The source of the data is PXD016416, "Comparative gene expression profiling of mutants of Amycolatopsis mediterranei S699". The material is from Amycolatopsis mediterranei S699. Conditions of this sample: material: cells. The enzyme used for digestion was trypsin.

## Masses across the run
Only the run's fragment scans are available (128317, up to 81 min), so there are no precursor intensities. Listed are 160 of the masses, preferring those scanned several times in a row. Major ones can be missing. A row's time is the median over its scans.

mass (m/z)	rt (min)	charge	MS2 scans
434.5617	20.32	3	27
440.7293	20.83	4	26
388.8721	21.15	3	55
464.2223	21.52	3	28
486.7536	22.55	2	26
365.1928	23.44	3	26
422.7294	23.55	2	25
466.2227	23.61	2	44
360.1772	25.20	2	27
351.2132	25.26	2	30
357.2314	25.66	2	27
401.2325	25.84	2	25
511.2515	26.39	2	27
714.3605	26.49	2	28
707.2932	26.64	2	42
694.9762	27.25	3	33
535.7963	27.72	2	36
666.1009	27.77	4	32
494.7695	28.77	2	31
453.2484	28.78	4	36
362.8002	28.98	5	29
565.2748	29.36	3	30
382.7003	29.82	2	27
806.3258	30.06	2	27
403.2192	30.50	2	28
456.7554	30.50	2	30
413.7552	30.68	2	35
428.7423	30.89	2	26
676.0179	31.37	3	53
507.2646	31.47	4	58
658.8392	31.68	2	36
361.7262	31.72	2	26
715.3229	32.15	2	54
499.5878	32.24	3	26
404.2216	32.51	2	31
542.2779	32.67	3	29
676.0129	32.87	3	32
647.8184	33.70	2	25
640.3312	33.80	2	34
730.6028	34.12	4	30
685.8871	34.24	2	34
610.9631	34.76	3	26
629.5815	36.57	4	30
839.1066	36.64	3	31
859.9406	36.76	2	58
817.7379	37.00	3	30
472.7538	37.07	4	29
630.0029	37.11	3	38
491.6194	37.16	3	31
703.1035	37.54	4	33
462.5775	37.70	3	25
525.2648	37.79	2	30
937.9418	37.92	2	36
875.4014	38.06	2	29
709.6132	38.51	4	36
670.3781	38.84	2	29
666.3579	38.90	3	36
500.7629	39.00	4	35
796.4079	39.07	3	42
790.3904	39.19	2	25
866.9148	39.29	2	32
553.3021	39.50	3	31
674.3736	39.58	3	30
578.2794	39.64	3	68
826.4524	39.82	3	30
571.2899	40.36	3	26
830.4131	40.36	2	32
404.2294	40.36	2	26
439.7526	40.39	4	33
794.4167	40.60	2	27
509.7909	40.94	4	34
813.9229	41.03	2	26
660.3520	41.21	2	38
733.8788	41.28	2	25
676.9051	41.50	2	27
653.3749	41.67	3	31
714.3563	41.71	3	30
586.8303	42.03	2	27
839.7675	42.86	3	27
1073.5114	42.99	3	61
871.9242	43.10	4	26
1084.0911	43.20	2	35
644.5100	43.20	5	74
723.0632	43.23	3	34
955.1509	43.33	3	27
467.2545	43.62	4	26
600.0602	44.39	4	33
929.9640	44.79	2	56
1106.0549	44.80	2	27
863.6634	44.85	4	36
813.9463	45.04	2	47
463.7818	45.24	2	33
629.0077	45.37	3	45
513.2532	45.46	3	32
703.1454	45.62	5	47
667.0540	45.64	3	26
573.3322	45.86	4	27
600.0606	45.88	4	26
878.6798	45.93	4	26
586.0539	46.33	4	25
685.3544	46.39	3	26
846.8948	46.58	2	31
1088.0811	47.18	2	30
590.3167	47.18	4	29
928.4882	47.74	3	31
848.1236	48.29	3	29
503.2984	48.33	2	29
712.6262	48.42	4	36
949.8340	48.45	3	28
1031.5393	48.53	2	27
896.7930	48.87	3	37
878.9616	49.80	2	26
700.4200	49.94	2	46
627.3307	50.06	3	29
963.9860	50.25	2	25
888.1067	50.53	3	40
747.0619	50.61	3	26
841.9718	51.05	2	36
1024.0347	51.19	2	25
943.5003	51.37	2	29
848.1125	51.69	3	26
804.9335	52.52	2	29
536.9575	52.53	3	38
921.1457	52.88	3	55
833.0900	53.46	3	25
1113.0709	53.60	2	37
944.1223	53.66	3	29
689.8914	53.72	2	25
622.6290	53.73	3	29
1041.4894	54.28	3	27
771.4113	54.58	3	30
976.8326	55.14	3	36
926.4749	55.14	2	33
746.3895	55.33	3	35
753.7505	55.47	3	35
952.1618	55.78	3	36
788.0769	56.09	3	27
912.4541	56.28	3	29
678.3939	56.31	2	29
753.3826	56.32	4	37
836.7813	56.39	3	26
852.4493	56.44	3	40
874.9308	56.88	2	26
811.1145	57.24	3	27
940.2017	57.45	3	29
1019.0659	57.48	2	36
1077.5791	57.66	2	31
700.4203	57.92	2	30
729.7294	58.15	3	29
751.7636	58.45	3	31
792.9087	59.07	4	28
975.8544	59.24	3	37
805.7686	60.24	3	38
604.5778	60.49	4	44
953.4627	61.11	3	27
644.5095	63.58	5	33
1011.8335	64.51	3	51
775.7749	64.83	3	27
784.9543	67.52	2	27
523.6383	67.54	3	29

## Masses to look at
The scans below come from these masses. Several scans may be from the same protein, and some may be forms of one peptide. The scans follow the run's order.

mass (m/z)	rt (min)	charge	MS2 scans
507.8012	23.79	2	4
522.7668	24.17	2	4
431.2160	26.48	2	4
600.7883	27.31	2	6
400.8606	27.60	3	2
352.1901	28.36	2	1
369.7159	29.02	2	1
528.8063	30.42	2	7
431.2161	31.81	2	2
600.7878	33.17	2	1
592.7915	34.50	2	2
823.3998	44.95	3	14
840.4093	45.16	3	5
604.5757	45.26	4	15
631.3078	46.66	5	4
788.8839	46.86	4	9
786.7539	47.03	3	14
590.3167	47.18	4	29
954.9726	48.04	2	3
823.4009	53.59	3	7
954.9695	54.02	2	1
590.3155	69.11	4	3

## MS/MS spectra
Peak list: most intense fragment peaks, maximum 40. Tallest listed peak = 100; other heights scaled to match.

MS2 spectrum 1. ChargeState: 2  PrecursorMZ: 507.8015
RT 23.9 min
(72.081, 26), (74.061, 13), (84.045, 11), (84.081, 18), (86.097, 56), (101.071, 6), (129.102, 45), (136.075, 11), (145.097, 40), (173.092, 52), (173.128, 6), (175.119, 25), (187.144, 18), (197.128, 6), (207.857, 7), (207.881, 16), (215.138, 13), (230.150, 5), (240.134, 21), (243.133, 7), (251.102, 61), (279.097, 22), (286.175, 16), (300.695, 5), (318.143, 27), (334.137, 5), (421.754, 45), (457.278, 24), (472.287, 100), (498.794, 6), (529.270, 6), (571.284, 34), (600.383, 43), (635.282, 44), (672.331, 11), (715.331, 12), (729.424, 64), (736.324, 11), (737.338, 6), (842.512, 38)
Peak assignments: y(1) +R (175.119) | y(4) +PVT (472.287) | y(5) +K (600.383) | y(5)++ (300.695) | y(6) +E (729.424) | y(7) +L (842.512) | y(7)++ (421.754) | y(8)++ +A (457.278) | b(2) +TA (173.092) | b(3) +L (286.175) | a(1) (74.061) | a(2) (145.097) | parent-H2O++ (498.794) | internal PV (197.128) | internal LE-CO (215.138) | internal LE (243.133) | immonium V (72.081) | immonium E-H2O (84.045) | immonium K-NH3 (84.081) | immonium L/I (86.097)
ID: TALEKPVTR
Confidence: near certain, 99%
From: Methyltransferase (RAM_16485, A0A9R0NWE2)

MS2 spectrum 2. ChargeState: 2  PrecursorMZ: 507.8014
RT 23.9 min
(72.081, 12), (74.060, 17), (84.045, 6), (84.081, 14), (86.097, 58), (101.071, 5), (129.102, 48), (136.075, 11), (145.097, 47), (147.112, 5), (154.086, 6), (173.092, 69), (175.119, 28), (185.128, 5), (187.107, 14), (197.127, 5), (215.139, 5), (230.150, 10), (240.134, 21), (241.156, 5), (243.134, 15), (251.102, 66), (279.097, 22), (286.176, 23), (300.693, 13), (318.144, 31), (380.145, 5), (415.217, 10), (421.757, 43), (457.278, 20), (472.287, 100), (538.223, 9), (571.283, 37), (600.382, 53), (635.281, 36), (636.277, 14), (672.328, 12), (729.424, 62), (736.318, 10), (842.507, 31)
Same precursor as scan 1 and at about the same time. Recurring here: that scan's y(1), y(4), y(5), y(5)++, y(6), y(7), y(7)++ and y(8)++.
Peak assignments: y(1) +R (175.119) | y(4) +PVT (472.287) | y(5) +K (600.382) | y(5)++ (300.693) | y(6) +E (729.424) | y(7) +L (842.507) | y(7)++ (421.757) | y(8)++ +A (457.278) | b(2) +TA (173.092) | b(3) +L (286.176) | b(4) +E (415.217) | a(1) (74.060) | a(2) (145.097) | internal AL (185.128) | internal PV (197.127) | internal LE-CO (215.139) | internal LE (243.134) | immonium V (72.081) | immonium E-H2O (84.045) | immonium K-NH3 (84.081) | immonium L/I (86.097)
ID: TALEKPVTR
Confidence: near certain, 99%
From: Methyltransferase (RAM_16485, A0A9R0NWE2)

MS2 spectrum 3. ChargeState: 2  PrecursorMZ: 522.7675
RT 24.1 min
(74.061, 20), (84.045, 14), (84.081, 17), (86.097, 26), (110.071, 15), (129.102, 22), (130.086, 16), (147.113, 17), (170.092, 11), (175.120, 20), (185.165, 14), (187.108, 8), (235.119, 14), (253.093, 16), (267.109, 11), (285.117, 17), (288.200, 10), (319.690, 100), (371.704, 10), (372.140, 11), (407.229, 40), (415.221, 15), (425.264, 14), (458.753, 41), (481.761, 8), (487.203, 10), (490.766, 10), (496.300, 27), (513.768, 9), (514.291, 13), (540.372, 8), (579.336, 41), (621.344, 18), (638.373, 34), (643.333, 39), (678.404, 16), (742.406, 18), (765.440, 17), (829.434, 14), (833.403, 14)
Peak assignments: y(1) +R (175.120) | y(2) +L (288.200) | y(3) +H (425.264) | y(4) +A (496.300) | y(5) +M(ox) (643.333) | y(6) +V (742.406) | y(6)++ (371.704) | y(7) +S (829.434) | y(7)++ (415.221) | y(5)-CH4SO (579.336) | y(6)-CH4SO (678.404) | y(7)-CH4SO (765.440) | b(4)-H2O (285.117) | parent-CH4SO++ (490.766) | parent-H2O++ (513.768) | immonium T (74.061) | immonium L/I (86.097) | immonium H (110.071)
ID: GGTSVM(ox)AHLR
Confidence: near certain, 99%
From: Methyltransferase (RAM_16485, A0A9R0NWE2)

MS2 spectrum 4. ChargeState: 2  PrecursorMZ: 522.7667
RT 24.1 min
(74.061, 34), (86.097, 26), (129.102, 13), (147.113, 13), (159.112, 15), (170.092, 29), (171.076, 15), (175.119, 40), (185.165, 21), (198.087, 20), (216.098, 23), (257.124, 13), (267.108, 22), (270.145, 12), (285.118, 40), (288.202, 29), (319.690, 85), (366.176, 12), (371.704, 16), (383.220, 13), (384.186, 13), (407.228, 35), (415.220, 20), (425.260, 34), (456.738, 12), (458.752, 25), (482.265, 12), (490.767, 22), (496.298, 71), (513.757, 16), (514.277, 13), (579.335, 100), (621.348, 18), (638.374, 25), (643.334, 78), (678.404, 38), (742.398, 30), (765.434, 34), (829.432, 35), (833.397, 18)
The same precursor as scan 3 and at about the same time. Shared peaks include scan 3's y(2), y(3), y(4), y(5), y(6), y(6)++, y(7) and y(7)++.
Peak assignments: y(1) +R (175.119) | y(2) +L (288.202) | y(3) +H (425.260) | y(4) +A (496.298) | y(5) +M(ox) (643.334) | y(6) +V (742.398) | y(6)++ (371.704) | y(7) +S (829.432) | y(7)++ (415.220) | b(3) +GGT (216.098) | y(5)-CH4SO (579.335) | y(6)-CH4SO (678.404) | y(7)-CH4SO (765.434) | y(7)-CH4SO++ (383.220) | y(8)-H2O++ (456.738) | b(3)-H2O (198.087) | b(4)-H2O (285.118) | b(5)-H2O (384.186) | parent-CH4SO++ (490.767) | parent-H2O++ (513.757) | immonium T (74.061) | immonium L/I (86.097)
ID: GGTSVM(ox)AHLR
Confidence: near certain, 99%
From: Methyltransferase (RAM_16485, A0A9R0NWE2)

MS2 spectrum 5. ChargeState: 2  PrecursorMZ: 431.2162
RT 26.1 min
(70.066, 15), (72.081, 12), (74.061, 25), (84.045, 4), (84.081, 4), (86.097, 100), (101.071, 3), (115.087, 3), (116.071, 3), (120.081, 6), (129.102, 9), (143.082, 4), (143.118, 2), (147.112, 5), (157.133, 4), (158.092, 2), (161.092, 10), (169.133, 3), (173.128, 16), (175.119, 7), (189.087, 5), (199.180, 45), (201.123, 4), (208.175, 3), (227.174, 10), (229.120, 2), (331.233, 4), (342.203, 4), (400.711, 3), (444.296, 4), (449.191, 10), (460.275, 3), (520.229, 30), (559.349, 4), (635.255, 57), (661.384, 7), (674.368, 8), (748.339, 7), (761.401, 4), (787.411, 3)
Peak assignments: y(1) +R (175.119) | y(4) +GC(cam)G (449.191) | y(5) +A (520.229) | y(6) +D (635.255) | y(7) +L (748.339) | b(2) +LL (227.174) | b(3) +D (342.203) | y(1)-NH3 (158.092) | a(2) (199.180) | internal LD-CO (201.123) | internal LD (229.120) | immonium L/I (86.097)
ID: LLDAGC(cam)GR
Confidence: near certain, 99%
From: Methyltransferase (RAM_16485, A0A9R0NWE2)
Likely interfering peptide: TSDVEALK (2+, m/z 431.73): y(1) (147.112) | b(2) (189.087) | y(3) (331.233) | y(4) (460.275) | y(6) (674.368) | y(7) (761.401)

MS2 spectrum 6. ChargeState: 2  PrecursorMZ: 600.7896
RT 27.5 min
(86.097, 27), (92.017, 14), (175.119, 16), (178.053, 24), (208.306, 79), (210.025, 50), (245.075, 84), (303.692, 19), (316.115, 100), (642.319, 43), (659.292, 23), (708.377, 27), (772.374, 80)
Peak assignments: y(1) +R (175.119) | y(5) (659.292) | y(6) +I (772.374) | b(2) +DE (245.075) | b(3) +A (316.115) | y(6)-CH4SO (708.377) | immonium L/I (86.097)
ID: DEAIIAEM(ox)HR
Confidence: near certain, 99%
From: Methyltransferase (RAM_16485, A0A9R0NWE2)

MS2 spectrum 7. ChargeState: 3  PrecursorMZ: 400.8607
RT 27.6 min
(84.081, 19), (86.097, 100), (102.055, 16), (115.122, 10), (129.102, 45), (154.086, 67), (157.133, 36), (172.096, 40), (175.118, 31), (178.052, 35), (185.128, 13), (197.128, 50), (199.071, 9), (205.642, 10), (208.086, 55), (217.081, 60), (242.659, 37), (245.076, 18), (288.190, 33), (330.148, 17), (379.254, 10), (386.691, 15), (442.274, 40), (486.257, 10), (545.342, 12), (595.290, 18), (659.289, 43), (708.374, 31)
The same neutral mass as scan 6, in a different charge state and at about the same time. Shared peaks include scan 6's b(2), y(1) and y(5).
Peak assignments: y(1) +R (175.118) | y(5) (659.289) | y(5)++ (330.148) | y(6)++ +I (386.691) | b(2) +DE (245.076) | y(5)-CH4SO (595.290) | y(6)-CH4SO (708.374) | a(2) (217.081) | immonium L/I (86.097) | immonium E (102.055)
ID: DEAIIAEM(ox)HR
Confidence: very likely, 90%
From: Methyltransferase (RAM_16485, A0A9R0NWE2)

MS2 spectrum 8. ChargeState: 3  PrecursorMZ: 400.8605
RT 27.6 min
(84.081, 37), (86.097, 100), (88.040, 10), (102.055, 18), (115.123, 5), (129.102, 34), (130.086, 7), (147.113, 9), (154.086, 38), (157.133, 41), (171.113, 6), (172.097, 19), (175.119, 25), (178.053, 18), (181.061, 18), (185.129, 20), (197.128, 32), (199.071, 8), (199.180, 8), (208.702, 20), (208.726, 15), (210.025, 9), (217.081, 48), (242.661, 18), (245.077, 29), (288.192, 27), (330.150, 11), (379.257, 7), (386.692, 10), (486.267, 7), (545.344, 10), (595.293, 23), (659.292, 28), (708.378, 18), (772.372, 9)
The same precursor as scan 7 and at about the same time. The peaks in common include scan 7's b(2), y(1), y(5), y(5)++ and y(6)++.
Peak assignments: y(1) +R (175.119) | y(5) (659.292) | y(5)++ (330.150) | y(6) +I (772.372) | y(6)++ (386.692) | b(2) +DE (245.077) | y(5)-CH4SO (595.293) | y(6)-CH4SO (708.378) | a(1) (88.040) | a(2) (217.081) | immonium L/I (86.097) | immonium E (102.055)
ID: DEAIIAEM(ox)HR
Confidence: very likely, 90%
From: Methyltransferase (RAM_16485, A0A9R0NWE2)

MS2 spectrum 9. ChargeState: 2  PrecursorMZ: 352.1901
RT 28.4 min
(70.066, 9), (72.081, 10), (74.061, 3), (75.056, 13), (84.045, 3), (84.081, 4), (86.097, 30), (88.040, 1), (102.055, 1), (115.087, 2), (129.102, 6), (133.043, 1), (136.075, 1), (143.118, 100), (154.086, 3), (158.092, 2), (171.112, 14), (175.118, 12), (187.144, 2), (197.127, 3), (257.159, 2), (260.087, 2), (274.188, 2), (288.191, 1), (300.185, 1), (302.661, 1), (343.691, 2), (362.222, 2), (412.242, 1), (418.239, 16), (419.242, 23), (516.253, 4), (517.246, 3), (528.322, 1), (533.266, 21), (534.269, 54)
Peak assignments: y(1) +R (175.118) | y(2) +V (274.188) | y(4) +GS (418.239) | y(5) +D (533.266) | b(2) +GI (171.112) | y(1)-NH3 (158.092) | y(2)-NH3 (257.159) | a(2) (143.118) | internal DGS (260.087) | immonium V (72.081) | immonium L/I (86.097) | immonium D (88.040)
ID: GIDGSVR
Confidence: very likely, 95%
From: Methyltransferase (RAM_16485, A0A9R0NWE2)

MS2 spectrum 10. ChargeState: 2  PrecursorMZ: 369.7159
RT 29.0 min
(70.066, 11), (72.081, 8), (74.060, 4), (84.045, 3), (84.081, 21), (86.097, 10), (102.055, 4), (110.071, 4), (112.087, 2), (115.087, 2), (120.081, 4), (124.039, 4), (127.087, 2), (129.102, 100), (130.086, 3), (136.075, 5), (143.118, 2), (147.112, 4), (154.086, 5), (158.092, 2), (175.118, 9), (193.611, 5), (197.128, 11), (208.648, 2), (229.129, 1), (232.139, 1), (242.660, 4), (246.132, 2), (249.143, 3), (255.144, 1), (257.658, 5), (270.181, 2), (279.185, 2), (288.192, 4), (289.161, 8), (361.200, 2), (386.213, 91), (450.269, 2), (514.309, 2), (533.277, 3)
Peak assignments: y(1) +R (175.118) | y(2) +G (232.139) | y(3) +G (289.161) | y(4) +P (386.213) | y(4)++ (193.611) | y(5) +K (514.309) | y(5)++ (257.658) | b(4) (450.269) | y(1)-NH3 (158.092) | y(5)-NH3++ (249.143) | a(1) (84.045) | a(2) (197.128) | parent-NH3++ (361.200) | immonium P (70.066) | immonium K-NH3 (84.081) | immonium L/I (86.097) | immonium R-NH3 (112.087)
ID: (pyro)-QLKPGGR
Confidence: near certain, 99%
From: Methyltransferase (RAM_16485, A0A9R0NWE2)

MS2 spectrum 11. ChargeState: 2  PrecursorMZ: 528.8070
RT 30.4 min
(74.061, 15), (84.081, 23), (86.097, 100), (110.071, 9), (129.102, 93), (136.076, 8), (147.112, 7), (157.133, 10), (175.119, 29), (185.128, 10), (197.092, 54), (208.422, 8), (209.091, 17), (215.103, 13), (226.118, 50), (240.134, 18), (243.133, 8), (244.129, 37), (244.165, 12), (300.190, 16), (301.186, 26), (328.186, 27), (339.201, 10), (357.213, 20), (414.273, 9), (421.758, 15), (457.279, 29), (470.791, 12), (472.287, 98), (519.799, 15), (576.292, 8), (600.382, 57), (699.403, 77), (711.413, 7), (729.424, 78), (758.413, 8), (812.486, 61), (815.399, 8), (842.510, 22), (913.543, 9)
Relative to scan 1, the neutral mass is about 42.01 Da heavier. Shared peaks include scan 1's y(1), y(4), y(5), y(6), y(7), y(7)++ and y(8)++. Shifted by that mass: scan 1's b(2) to 215.103, b(3) to 328.186.
Peak assignments: y(1) +R (175.119) | y(4) +PVT (472.287) | y(5) +K (600.382) | y(6) +E (729.424) | y(7) +L (842.510) | y(7)++ (421.758) | y(8) +A (913.543) | y(8)++ (457.279) | b(2) +(ac)-TA (215.103) | b(3) +L (328.186) | y(6)-H2O (711.413) | b(2)-H2O (197.092) | a(3) (300.190) | parent-H2O++ (519.799) | internal AL-CO (157.133) | internal AL (185.128) | internal LE (243.133) | immonium T (74.061) | immonium K-NH3 (84.081) | immonium L/I (86.097)
ID: (ac)-TALEKPVTR
Confidence: near certain, 99%
From: Methyltransferase (RAM_16485, A0A9R0NWE2)

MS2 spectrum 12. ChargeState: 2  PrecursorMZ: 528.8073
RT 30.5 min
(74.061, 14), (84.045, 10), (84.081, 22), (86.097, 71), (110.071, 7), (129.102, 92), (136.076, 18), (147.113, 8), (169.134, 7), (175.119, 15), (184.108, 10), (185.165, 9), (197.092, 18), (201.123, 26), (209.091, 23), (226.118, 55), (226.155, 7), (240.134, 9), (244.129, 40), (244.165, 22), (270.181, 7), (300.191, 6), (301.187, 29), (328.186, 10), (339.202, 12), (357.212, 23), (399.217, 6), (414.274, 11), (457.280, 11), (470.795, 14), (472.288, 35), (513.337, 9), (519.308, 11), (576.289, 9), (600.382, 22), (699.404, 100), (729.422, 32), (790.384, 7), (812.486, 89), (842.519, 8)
The same precursor as scan 11 and at about the same time. Shared peaks include scan 11's b(3), y(1), y(4), y(5), y(6) and y(8)++.
Peak assignments: y(1) +R (175.119) | y(4) +PVT (472.288) | y(5) +K (600.382) | y(6) +E (729.422) | y(8)++ +AL (457.280) | b(3) +(ac)-TAL (328.186) | b(2)-H2O (197.092) | a(3) (300.191) | immonium T (74.061) | immonium E-H2O (84.045) | immonium K-NH3 (84.081) | immonium L/I (86.097)
ID: (ac)-TALEKPVTR
Confidence: near certain, 99%
From: Methyltransferase (RAM_16485, A0A9R0NWE2)

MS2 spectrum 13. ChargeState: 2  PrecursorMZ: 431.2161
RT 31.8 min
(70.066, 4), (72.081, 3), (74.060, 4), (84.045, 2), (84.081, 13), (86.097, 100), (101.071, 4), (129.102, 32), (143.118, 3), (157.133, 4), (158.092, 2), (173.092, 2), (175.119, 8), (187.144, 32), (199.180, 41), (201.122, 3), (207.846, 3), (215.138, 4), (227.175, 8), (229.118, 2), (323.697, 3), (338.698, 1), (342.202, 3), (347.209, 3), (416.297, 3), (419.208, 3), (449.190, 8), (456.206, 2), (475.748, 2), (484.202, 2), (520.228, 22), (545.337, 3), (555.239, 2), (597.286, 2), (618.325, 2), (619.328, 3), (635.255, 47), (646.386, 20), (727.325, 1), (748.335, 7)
Same precursor as scan 5, but 6 min later. Recurring here: scan 5's b(2), b(3), y(1), y(4), y(5), y(6) and y(7).
Peak assignments: y(1) +R (175.119) | y(4) +GC(cam)G (449.190) | y(5) +A (520.228) | y(6) +D (635.255) | y(7) +L (748.335) | b(2) +LL (227.175) | b(3) +D (342.202) | y(1)-NH3 (158.092) | a(2) (199.180) | internal LD-CO (201.122) | internal LD (229.118) | immonium L/I (86.097)
ID: LLDAGC(cam)GR
Confidence: near certain, 99%
From: Methyltransferase (RAM_16485, A0A9R0NWE2)

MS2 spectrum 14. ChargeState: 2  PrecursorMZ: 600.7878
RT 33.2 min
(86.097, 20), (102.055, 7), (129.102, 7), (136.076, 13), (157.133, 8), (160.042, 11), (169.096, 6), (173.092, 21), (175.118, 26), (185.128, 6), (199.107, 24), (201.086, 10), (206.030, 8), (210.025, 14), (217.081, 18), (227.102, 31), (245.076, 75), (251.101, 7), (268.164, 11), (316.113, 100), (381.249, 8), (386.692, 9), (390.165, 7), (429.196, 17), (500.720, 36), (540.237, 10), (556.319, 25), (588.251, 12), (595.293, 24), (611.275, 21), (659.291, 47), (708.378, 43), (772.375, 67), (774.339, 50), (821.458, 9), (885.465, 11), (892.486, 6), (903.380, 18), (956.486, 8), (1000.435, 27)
Same neutral mass as scan 7, in a different charge state, but 6 min later. Recurring here: scan 7's b(2), y(1), y(5) and y(6)++.
Peak assignments: y(1) +R (175.118) | y(4) +EM(ox)H (588.251) | y(5) +A (659.291) | y(6) +I (772.375) | y(6)++ (386.692) | y(7) +I (885.465) | b(2) +DE (245.076) | b(3) +A (316.113) | b(4) +I (429.196) | y(5)-CH4SO (595.293) | y(6)-CH4SO (708.378) | y(7)-CH4SO (821.458) | a(2) (217.081) | internal AI-CO (157.133) | internal AI (185.128) | immonium L/I (86.097) | immonium E (102.055)
ID: DEAIIAEM(ox)HR
Confidence: near certain, 99%
From: Methyltransferase (RAM_16485, A0A9R0NWE2)
Likely interfering peptide: AEPEYAYSDR (2+, m/z 600.76): b(2) (201.086) | y(4) (540.237) | y(5) (611.275) | y(6) (774.339) | y(7) (903.380) | y(8) (1000.435)

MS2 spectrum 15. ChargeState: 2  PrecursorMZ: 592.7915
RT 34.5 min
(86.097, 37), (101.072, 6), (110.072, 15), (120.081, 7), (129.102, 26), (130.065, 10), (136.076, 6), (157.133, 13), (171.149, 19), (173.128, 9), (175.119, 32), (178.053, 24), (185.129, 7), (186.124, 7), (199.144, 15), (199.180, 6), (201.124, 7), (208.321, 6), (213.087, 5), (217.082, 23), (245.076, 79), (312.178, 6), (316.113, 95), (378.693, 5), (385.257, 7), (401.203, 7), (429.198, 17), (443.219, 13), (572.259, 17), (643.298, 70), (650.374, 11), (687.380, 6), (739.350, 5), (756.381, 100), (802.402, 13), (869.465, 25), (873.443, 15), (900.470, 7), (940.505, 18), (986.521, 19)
Compared with scan 8, the neutral mass is about 15.99 Da lighter. The peaks in common include scan 8's b(2) and y(1). Shifted by that mass, divided by the ion's charge: scan 8's y(5) to 643.298, y(6) to 756.381, y(6)++ to 378.693.
Peak assignments: y(1) +R (175.119) | y(2) +H (312.178) | y(3) +M (443.219) | y(4) +E (572.259) | y(5) +A (643.298) | y(6) +I (756.381) | y(6)++ (378.693) | y(7) +I (869.465) | y(8) +A (940.505) | b(2) +DE (245.076) | b(3) +A (316.113) | b(4) +I (429.198) | y(6)-NH3 (739.350) | a(2) (217.082) | a(4) (401.203) | internal AI-CO (157.133) | internal AI (185.129) | immonium L/I (86.097) | immonium H (110.072)
ID: DEAIIAEMHR
Confidence: near certain, 99%
From: Methyltransferase (RAM_16485, A0A9R0NWE2)

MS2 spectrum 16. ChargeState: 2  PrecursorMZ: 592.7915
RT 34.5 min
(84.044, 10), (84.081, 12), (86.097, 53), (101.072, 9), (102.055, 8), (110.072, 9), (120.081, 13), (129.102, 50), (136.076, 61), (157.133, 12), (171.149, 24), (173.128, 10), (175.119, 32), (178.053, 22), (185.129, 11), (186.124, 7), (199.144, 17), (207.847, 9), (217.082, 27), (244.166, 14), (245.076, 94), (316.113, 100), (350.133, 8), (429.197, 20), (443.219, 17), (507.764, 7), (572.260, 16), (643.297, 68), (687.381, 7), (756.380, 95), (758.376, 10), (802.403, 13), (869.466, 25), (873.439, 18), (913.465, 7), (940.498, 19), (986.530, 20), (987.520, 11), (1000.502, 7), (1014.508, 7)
Same precursor as scan 15 and at about the same time. The peaks in common include scan 15's b(4), y(1), y(3), y(4), y(5), y(6), y(7) and y(8).
Peak assignments: y(1) +R (175.119) | y(3) +MH (443.219) | y(4) +E (572.260) | y(5) +A (643.297) | y(6) +I (756.380) | y(7) +I (869.466) | y(8) +A (940.498) | b(2) +DE (245.076) | b(3) +A (316.113) | b(4) +I (429.197) | a(2) (217.082) | internal AI-CO (157.133) | internal AI (185.129) | immonium E-H2O (84.044) | immonium L/I (86.097) | immonium E (102.055) | immonium H (110.072)
ID: DEAIIAEMHR
Confidence: near certain, 99%
From: Methyltransferase (RAM_16485, A0A9R0NWE2)

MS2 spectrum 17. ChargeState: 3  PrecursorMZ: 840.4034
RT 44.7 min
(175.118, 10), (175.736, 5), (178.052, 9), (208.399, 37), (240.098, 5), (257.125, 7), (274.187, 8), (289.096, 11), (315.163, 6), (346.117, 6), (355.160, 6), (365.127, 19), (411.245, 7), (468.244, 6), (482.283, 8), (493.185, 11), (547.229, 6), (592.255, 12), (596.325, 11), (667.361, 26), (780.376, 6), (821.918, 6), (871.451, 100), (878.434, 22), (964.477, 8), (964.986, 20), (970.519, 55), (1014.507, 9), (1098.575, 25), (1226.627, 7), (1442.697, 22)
Peak assignments: y(1) +R (175.118) | y(2) +V (274.187) | y(3) +H (411.245) | y(4) +A (482.283) | y(5) +N (596.325) | y(6) +A (667.361) | y(8) +GF (871.451) | y(9) +V (970.519) | y(10) +Q (1098.575) | y(11) +Q (1226.627) | y(13) +SE (1442.697) | y(15)++ +SI (821.918) | y(18)++ +DGI (964.477) | b(3) +FGC(cam) (365.127) | b(4) +Q (493.185) | b(5) +V (592.255) | internal QQ (257.125) | internal C(cam)Q (289.096) | internal GC(cam)Q (346.117)
ID: FGC(cam)QVDGISISEQQVGFANAHVR
Confidence: very likely, 90%
From: Methyltransferase (RAM_16485, A0A9R0NWE2)

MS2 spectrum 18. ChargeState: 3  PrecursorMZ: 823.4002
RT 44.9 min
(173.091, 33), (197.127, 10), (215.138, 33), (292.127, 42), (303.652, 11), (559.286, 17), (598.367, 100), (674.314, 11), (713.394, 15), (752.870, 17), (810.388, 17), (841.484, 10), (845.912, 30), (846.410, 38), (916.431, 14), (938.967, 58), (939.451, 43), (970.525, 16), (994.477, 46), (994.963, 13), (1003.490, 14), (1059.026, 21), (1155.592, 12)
Peak assignments: y(5) (598.367) | y(6) +D (713.394) | y(7) +K (841.484) | y(8) +E (970.525) | y(10) +NA (1155.592) | y(12)++ +YW (752.870) | y(13)++ +D (810.388) | y(14)++ +A (845.912) | y(16)++ +SV (938.967) | b(2) +TA (173.091) | y(17)-NH3++ (994.477) | internal PV (197.127) | internal YQ (292.127) | y(14)++ M+1 (846.410)
ID: TAYQQSVADYWNAEKDPVNLR
Confidence: near certain, 99%
From: Methyltransferase (RAM_16485, A0A9R0NWE2)

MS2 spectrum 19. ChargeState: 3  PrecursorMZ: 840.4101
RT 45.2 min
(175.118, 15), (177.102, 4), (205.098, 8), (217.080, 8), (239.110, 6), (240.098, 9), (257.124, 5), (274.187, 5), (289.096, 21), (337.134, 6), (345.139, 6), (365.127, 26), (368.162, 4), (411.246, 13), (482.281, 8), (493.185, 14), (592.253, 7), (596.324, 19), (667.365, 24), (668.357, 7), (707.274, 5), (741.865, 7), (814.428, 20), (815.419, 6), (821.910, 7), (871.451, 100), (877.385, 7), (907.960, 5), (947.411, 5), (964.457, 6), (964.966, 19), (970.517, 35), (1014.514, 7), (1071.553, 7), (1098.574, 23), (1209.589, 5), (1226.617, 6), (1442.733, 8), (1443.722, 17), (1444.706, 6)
The same precursor as scan 17 and at about the same time. Recurring here: that scan's y(3), y(4), y(5), y(6), y(8), y(9), y(10) and y(15)++.
Peak assignments: y(1) +R (175.118) | y(2) +V (274.187) | y(3) +H (411.246) | y(4) +A (482.281) | y(5) +N (596.324) | y(6) +A (667.365) | y(7) +F (814.428) | y(8) +G (871.451) | y(9) +V (970.517) | y(10) +Q (1098.574) | y(15)++ (821.910) | b(2) +FG (205.098) | b(3) +C(cam) (365.127) | b(4) +Q (493.185) | b(5) +V (592.253) | b(6) +D (707.274) | b(8) +GI (877.385) | a(2) (177.102) | a(3) (337.134) | internal SE (217.080) | internal QQ (257.124) | internal C(cam)Q (289.096) | internal SEQ (345.139)
ID: FGC(cam)QVDGISISEQQVGFANAHVR
Confidence: near certain, 99%
From: Methyltransferase (RAM_16485, A0A9R0NWE2)

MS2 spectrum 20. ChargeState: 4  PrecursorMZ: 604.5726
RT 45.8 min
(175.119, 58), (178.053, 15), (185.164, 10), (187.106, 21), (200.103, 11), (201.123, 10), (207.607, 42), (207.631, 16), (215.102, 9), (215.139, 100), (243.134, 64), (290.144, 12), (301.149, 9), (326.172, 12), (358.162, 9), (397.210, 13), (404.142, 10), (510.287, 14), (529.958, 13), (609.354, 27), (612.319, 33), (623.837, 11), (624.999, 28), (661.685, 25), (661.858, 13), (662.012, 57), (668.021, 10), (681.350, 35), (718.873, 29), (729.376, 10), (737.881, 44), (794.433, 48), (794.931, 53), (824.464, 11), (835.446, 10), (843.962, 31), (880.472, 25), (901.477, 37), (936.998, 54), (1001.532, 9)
Peak assignments: y(1) +R (175.119) | y(2) +D (290.144) | y(10)++ (623.837) | y(11)++ +D (681.350) | y(12)++ +L (737.881) | y(13)++ +L (794.433) | y(13)+++ (529.958) | y(14)++ +V (843.962) | y(15)++ +D (901.477) | y(16)++ +A (936.998) | y(16)+++ (624.999) | b(2) +LE (243.134) | y(12)-NH3++ (729.376) | y(14)-NH3++ (835.446) | b(3)-H2O (326.172) | b(4)-H2O (397.210) | a(2) (215.139) | internal DV-CO (187.106) | internal AQ (200.103) | internal DV (215.102) | internal TAQ (301.149) | y(13)++ M+1 (794.931)
ID: LETAQADVLLDH(cam)LGPIRPEDR
Confidence: toss-up, 40%
Alternatives: LETAQADVLLDHLGPIRPE(cam)DR, long shot, 20%; LETAQADVLLDHLGPIRPED(cam)R, long shot, 5%; none of these, long shot, 35%
Localization is not certain.
From: Methyltransferase (RAM_16485, A0A9R0NWE2), if the peptide is right

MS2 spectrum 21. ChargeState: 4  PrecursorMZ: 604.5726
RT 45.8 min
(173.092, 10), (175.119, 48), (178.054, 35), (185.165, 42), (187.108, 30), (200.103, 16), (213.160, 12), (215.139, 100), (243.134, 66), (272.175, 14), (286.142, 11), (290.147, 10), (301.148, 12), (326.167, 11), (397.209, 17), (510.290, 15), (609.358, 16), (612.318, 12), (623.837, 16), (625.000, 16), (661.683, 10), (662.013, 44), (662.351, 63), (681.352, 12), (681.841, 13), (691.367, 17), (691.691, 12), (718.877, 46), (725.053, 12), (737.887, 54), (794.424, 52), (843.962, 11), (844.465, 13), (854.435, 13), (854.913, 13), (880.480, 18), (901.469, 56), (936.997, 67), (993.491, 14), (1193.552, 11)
Peak assignments: y(1) +R (175.119) | y(2) +D (290.147) | y(10)++ (623.837) | y(11)++ +D (681.352) | y(12)++ +L (737.887) | y(13)++ +L (794.424) | y(14)++ +V (843.962) | y(15)++ +D (901.469) | y(16)++ +A (936.997) | y(16)+++ (625.000) | y(18)+++ +AQ (691.367) | y(19)+++ +T (725.053) | b(2) +LE (243.134) | b(3)-H2O (326.167) | b(4)-H2O (397.209) | a(2) (215.139) | internal TA (173.092) | internal VL-CO (185.165) | internal AQ (200.103) | internal VL (213.160) | internal ADV (286.142) | internal TAQ (301.148) | y(14)++ M+1 (844.465)
ID: LETAQADVLLDH(cam)LGPIRPEDR
Confidence: toss-up, 45%
Alternatives: LETAQADVLLDHLGPIRPE(cam)DR, long shot, 20%; LETAQADVLLDHLGPIRPED(cam)R, long shot, 5%; none of these, long shot, 30%
Localization is not certain.
From: Methyltransferase (RAM_16485, A0A9R0NWE2), if the peptide is right

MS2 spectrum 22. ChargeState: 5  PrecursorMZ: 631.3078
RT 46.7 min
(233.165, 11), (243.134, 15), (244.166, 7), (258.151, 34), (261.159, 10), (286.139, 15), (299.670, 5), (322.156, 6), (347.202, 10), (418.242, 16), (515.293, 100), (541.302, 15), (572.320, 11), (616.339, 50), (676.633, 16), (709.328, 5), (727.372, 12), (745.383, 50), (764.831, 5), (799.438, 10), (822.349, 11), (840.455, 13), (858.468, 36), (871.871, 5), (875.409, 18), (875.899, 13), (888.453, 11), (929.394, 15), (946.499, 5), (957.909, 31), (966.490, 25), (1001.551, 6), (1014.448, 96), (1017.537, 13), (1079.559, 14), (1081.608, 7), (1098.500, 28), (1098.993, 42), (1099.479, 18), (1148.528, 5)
Peak assignments: y(3) +ATR (347.202) | y(4) +A (418.242) | y(5) +P (515.293) | y(5)++ (258.151) | y(6) +T (616.339) | y(7) +E (745.383) | y(8) +L (858.468) | b(3) +LGD (286.139) | b(16)++ (875.409) | b(18)++ +YD (1014.448) | b(18)+++ (676.633) | b(20)++ +PA (1098.500) | y(6)-H2O++ (299.670) | y(7)-H2O (727.372) | y(8)-H2O (840.455) | internal LE (243.134) | b(20)++ M+1 (1098.993)
ID: LGDVDGLYHHHYGLGDYDPAVLETPAATR
Confidence: very likely, 90%
From: Methyltransferase (RAM_16485, A0A9R0NWE2)

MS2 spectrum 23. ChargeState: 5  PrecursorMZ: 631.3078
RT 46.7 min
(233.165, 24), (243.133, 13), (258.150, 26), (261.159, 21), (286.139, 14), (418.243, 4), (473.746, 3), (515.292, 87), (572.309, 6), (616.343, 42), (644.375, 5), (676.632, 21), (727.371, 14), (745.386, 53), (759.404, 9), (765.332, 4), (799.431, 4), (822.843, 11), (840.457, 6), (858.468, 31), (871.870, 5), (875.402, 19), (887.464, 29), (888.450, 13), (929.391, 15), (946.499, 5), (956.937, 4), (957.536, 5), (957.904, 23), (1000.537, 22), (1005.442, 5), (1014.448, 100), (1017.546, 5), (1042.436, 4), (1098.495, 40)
Same precursor as scan 22 and at about the same time. Shared peaks include that scan's b(18)+++, b(20)++, y(4), y(5), y(5)++, y(6), y(7) and y(8).
Peak assignments: y(4) (418.243) | y(5) +P (515.292) | y(5)++ (258.150) | y(6) +T (616.343) | y(7) +E (745.386) | y(8) +L (858.468) | y(9) +V (957.536) | b(3) +LGD (286.139) | b(16)++ (875.402) | b(17)++ +Y (956.937) | b(18)++ +D (1014.448) | b(18)+++ (676.632) | b(20)++ +PA (1098.495) | y(7)-H2O (727.371) | y(8)-H2O (840.457) | b(18)-H2O++ (1005.442) | internal LE (243.133)
ID: LGDVDGLYHHHYGLGDYDPAVLETPAATR
Confidence: very likely, 90%
From: Methyltransferase (RAM_16485, A0A9R0NWE2)
Likely interfering peptide: FLIGADGEVLAR (2+, m/z 630.85): b(2) (261.159) | y(6) (644.375) | y(7) (759.404) | y(9) (887.464) | y(10) (1000.537)

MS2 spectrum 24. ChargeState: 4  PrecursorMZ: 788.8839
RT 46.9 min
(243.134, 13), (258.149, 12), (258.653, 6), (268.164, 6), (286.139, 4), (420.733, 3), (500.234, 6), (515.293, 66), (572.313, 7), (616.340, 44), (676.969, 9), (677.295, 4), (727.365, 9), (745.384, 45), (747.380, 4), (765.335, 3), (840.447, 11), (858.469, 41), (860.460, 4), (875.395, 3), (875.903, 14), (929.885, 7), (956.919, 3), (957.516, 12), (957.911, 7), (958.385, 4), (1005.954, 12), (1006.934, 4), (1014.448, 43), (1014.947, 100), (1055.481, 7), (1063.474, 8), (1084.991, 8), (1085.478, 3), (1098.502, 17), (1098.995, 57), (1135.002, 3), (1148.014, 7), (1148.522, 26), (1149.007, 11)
Same neutral mass as scan 22, at another charge and at about the same time. Recurring here: that scan's b(16)++, b(18)++, b(20)++, y(5), y(5)++, y(6), y(7) and y(8).
Peak assignments: y(5) (515.293) | y(5)++ (258.149) | y(6) +T (616.340) | y(7) +E (745.384) | y(8) +L (858.469) | b(3) +LGD (286.139) | b(5) +VD (500.234) | b(16)++ (875.395) | b(17)++ +Y (956.919) | b(18)++ +D (1014.448) | b(20)++ +PA (1098.502) | b(21)++ +V (1148.014) | y(7)-H2O (727.365) | y(8)-H2O (840.447) | y(8)-H2O++ (420.733) | internal LE (243.134) | internal PAV (268.164) | b(18)++ M+1 (1014.947)
ID: LGDVDGLYHHHYGLGDYDPAVLETPAATR
Confidence: very likely, 90%
From: Methyltransferase (RAM_16485, A0A9R0NWE2)

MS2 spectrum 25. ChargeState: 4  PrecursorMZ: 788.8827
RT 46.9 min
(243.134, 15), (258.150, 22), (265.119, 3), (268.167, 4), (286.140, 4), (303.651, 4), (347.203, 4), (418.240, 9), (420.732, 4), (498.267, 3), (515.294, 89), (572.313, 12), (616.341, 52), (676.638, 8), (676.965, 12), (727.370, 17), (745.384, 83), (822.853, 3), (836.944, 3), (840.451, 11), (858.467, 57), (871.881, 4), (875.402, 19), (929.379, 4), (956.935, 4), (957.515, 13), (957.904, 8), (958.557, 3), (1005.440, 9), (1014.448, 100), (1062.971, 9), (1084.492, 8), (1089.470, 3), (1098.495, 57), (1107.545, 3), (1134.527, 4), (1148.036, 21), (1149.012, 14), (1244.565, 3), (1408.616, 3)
The same neutral mass as scan 22, at another charge and at about the same time. Shared peaks include scan 22's b(20)++, y(3), y(4), y(5), y(5)++, y(6), y(7) and y(8).
Peak assignments: y(3) +ATR (347.203) | y(4) +A (418.240) | y(5) +P (515.294) | y(5)++ (258.150) | y(6) +T (616.341) | y(7) +E (745.384) | y(8) +L (858.467) | b(3) +LGD (286.140) | b(16)++ (875.402) | b(17)++ +Y (956.935) | b(18)++ +D (1014.448) | b(18)+++ (676.638) | b(19)++ +P (1062.971) | b(20)++ +A (1098.495) | b(21)++ +V (1148.036) | y(5)-NH3 (498.267) | y(7)-H2O (727.370) | y(8)-H2O (840.451) | y(8)-H2O++ (420.732) | b(18)-H2O++ (1005.440) | internal LE (243.134) | internal PAV (268.167)
ID: LGDVDGLYHHHYGLGDYDPAVLETPAATR
Confidence: very likely, 90%
From: Methyltransferase (RAM_16485, A0A9R0NWE2)

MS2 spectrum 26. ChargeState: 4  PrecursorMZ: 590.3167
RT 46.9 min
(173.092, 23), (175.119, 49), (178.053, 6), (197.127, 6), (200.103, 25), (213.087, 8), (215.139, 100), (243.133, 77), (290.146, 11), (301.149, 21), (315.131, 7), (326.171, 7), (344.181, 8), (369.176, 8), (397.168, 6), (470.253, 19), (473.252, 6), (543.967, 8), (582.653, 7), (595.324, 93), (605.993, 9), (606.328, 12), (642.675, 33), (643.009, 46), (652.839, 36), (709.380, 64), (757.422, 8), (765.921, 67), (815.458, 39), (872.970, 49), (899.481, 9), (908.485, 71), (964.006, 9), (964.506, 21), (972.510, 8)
Peak assignments: y(1) +R (175.119) | y(2) +D (290.146) | y(8)++ (470.253) | y(10)++ +HL (595.324) | y(11)++ +D (652.839) | y(12)++ +L (709.380) | y(12)+++ (473.252) | y(13)++ +L (765.921) | y(14)++ +V (815.458) | y(14)+++ (543.967) | y(15)++ +D (872.970) | y(16)++ +A (908.485) | y(16)+++ (605.993) | y(17)++ +Q (972.510) | b(2) +LE (243.133) | b(3) +T (344.181) | y(16)-H2O++ (899.481) | y(17)-NH3++ (964.006) | b(3)-H2O (326.171) | a(2) (215.139) | internal TA (173.092) | internal AQ (200.103) | internal TAQ (301.149) | internal QAD (315.131) | y(16)+++ M+1 (606.328)
ID: LETAQADVLLDHLGPIRPEDR
Confidence: near certain, 99%
From: Methyltransferase (RAM_16485, A0A9R0NWE2)

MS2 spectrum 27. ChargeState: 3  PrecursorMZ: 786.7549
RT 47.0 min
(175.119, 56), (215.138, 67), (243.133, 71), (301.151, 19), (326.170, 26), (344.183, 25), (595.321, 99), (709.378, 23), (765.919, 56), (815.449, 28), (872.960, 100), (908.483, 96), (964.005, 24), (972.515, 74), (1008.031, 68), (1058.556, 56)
Same neutral mass as scan 26, at another charge and at about the same time. The peaks in common include that scan's y(1), y(10)++, y(12)++, y(13)++, y(14)++, y(15)++, y(16)++ and y(17)++.
Peak assignments: y(1) +R (175.119) | y(10)++ (595.321) | y(12)++ +LD (709.378) | y(13)++ +L (765.919) | y(14)++ +V (815.449) | y(15)++ +D (872.960) | y(16)++ +A (908.483) | y(17)++ +Q (972.515) | y(18)++ +A (1008.031) | y(19)++ +T (1058.556) | b(2) +LE (243.133) | b(3) +T (344.183) | y(17)-NH3++ (964.005) | b(3)-H2O (326.170) | a(2) (215.138) | internal TAQ (301.151)
ID: LETAQADVLLDHLGPIRPEDR
Confidence: near certain, 99%
From: Methyltransferase (RAM_16485, A0A9R0NWE2)

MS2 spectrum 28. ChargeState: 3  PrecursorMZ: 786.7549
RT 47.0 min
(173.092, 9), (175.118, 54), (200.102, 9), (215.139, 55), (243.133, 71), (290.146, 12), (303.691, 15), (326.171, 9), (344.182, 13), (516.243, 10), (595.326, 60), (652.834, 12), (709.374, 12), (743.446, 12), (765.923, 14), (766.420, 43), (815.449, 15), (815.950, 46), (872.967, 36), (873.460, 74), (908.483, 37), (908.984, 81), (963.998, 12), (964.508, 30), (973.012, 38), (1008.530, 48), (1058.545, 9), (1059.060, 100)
The same precursor as scan 27 and at about the same time. The peaks in common include scan 27's y(1), y(10)++, y(12)++, y(13)++, y(14)++, y(15)++, y(16)++ and y(19)++.
Peak assignments: y(1) +R (175.118) | y(2) +D (290.146) | y(4) +PE (516.243) | y(10)++ (595.326) | y(11)++ +D (652.834) | y(12)++ +L (709.374) | y(13)++ +L (765.923) | y(14)++ +V (815.449) | y(15)++ +D (872.967) | y(16)++ +A (908.483) | y(19)++ +TAQ (1058.545) | b(2) +LE (243.133) | b(3) +T (344.182) | y(17)-NH3++ (963.998) | b(3)-H2O (326.171) | a(2) (215.139) | internal TA (173.092) | internal AQ (200.102)
ID: LETAQADVLLDHLGPIRPEDR
Confidence: near certain, 99%
From: Methyltransferase (RAM_16485, A0A9R0NWE2)

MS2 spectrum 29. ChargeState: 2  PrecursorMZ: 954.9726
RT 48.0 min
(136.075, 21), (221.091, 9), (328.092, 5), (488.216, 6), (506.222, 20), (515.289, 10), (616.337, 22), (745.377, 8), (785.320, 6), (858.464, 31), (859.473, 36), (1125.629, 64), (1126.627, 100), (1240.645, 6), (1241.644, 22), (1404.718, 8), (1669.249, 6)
Against scan 25, the neutral mass is about 1243.57 Da lighter. Recurring here: scan 25's y(5), y(6), y(7) and y(8).
Peak assignments: y(5) (515.289) | y(6) +T (616.337) | y(7) +E (745.377) | y(8) +L (858.464) | y(11) +PAV (1125.629) | y(12) +D (1240.645) | b(2) +YG (221.091) | b(5) +LGD (506.222) | b(5)-H2O (488.216) | immonium Y (136.075)
ID: YGLGDYDPAVLETPAATR
Confidence: very likely, 90%
From: Methyltransferase (RAM_16485, A0A9R0NWE2)

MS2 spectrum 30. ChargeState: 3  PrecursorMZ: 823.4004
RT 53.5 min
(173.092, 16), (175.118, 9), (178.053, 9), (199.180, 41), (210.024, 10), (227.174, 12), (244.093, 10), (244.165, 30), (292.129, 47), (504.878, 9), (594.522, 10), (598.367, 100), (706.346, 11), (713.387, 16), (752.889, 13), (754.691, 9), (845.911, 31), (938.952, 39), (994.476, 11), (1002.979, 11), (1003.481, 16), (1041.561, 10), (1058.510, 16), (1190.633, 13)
Same precursor as scan 18, but 9 min later. Recurring here: that scan's b(2), y(5), y(6), y(14)++ and y(16)++.
Peak assignments: y(1) +R (175.118) | y(5) (598.367) | y(6) +D (713.387) | y(9) +AEK (1041.561) | y(12)++ +YWN (752.889) | y(14)++ +AD (845.911) | y(16)++ +SV (938.952) | y(17)++ +Q (1002.979) | b(2) +TA (173.092) | y(17)-NH3++ (994.476) | y(18)-NH3++ (1058.510) | internal YQ (292.129) | y(17)++ M+1 (1003.481)
ID: TAYQQSVADYWNAEKDPVNLR
Confidence: very likely, 90%
From: Methyltransferase (RAM_16485, A0A9R0NWE2)

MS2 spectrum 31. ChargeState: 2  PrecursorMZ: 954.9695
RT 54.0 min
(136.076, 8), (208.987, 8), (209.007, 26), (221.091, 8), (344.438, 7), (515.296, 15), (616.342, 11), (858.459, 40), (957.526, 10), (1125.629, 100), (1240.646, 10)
Same precursor as scan 29, but 6 min later. Shared peaks include scan 29's b(2), y(5), y(6), y(8), y(11) and y(12).
Peak assignments: y(5) (515.296) | y(6) +T (616.342) | y(8) +LE (858.459) | y(9) +V (957.526) | y(11) +PA (1125.629) | y(12) +D (1240.646) | b(2) +YG (221.091) | immonium Y (136.076)
ID: YGLGDYDPAVLETPAATR
Confidence: very likely, 90%
From: Methyltransferase (RAM_16485, A0A9R0NWE2)

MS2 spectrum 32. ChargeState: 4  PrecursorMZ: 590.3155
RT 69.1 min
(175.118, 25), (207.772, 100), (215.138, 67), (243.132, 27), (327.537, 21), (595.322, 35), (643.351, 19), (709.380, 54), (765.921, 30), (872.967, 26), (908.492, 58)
Same precursor as scan 26, but 22 min later. The peaks in common include scan 26's b(2), y(1), y(10)++, y(12)++, y(13)++, y(15)++ and y(16)++.
Peak assignments: y(1) +R (175.118) | y(10)++ (595.322) | y(12)++ +LD (709.380) | y(13)++ +L (765.921) | y(15)++ +DV (872.967) | y(16)++ +A (908.492) | b(2) +LE (243.132) | a(2) (215.138)
ID: LETAQADVLLDHLGPIRPEDR
Confidence: very likely, 90%
From: Methyltransferase (RAM_16485, A0A9R0NWE2)

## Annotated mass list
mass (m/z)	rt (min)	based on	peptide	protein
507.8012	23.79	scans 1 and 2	TALEKPVTR	Methyltransferase (A0A9R0NWE2)
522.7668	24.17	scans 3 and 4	GGTSVM(ox)AHLR	Methyltransferase (A0A9R0NWE2)
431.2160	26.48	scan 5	LLDAGC(cam)GR	Methyltransferase (A0A9R0NWE2)
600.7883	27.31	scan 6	DEAIIAEM(ox)HR	Methyltransferase (A0A9R0NWE2)
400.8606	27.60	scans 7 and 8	DEAIIAEM(ox)HR	Methyltransferase (A0A9R0NWE2)
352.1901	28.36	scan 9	GIDGSVR	Methyltransferase (A0A9R0NWE2)
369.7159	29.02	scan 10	(pyro)-QLKPGGR	Methyltransferase (A0A9R0NWE2)
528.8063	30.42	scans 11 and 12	(ac)-TALEKPVTR	Methyltransferase (A0A9R0NWE2)
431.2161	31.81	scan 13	LLDAGC(cam)GR	Methyltransferase (A0A9R0NWE2)
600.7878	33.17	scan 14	DEAIIAEM(ox)HR	Methyltransferase (A0A9R0NWE2)
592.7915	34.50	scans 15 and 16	DEAIIAEMHR	Methyltransferase (A0A9R0NWE2)
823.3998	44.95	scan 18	TAYQQSVADYWNAEKDPVNLR	Methyltransferase (A0A9R0NWE2)
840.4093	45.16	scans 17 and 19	FGC(cam)QVDGISISEQQVGFANAHVR	Methyltransferase (A0A9R0NWE2)
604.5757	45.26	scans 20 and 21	LETAQADVLLDH(cam)LGPIRPEDR (only a guess)	Methyltransferase (A0A9R0NWE2), if the peptide is right
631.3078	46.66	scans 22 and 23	LGDVDGLYHHHYGLGDYDPAVLETPAATR	Methyltransferase (A0A9R0NWE2)
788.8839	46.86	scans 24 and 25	LGDVDGLYHHHYGLGDYDPAVLETPAATR	Methyltransferase (A0A9R0NWE2)
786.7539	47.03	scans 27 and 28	LETAQADVLLDHLGPIRPEDR	Methyltransferase (A0A9R0NWE2)
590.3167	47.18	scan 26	LETAQADVLLDHLGPIRPEDR	Methyltransferase (A0A9R0NWE2)
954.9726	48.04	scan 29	YGLGDYDPAVLETPAATR	Methyltransferase (A0A9R0NWE2)
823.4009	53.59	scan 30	TAYQQSVADYWNAEKDPVNLR	Methyltransferase (A0A9R0NWE2)
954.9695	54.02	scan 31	YGLGDYDPAVLETPAATR	Methyltransferase (A0A9R0NWE2)
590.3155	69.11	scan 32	LETAQADVLLDHLGPIRPEDR	Methyltransferase (A0A9R0NWE2)

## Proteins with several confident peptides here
- Scans 1, 2, 3, 4, 5, 6, 7, 8, 9, 10, 11, 12, 13, 14, 15, 16, 17, 18, 19, 22, 23, 24, 25, 26, 27, 28, 29, 30, 31 and 32: 11 peptides of Methyltransferase (RAM_16485, A0A9R0NWE2). These scans cover residues 2-132, 135-141 and 181-187 of its 283 residues. Scans 20 and 21 may belong here too.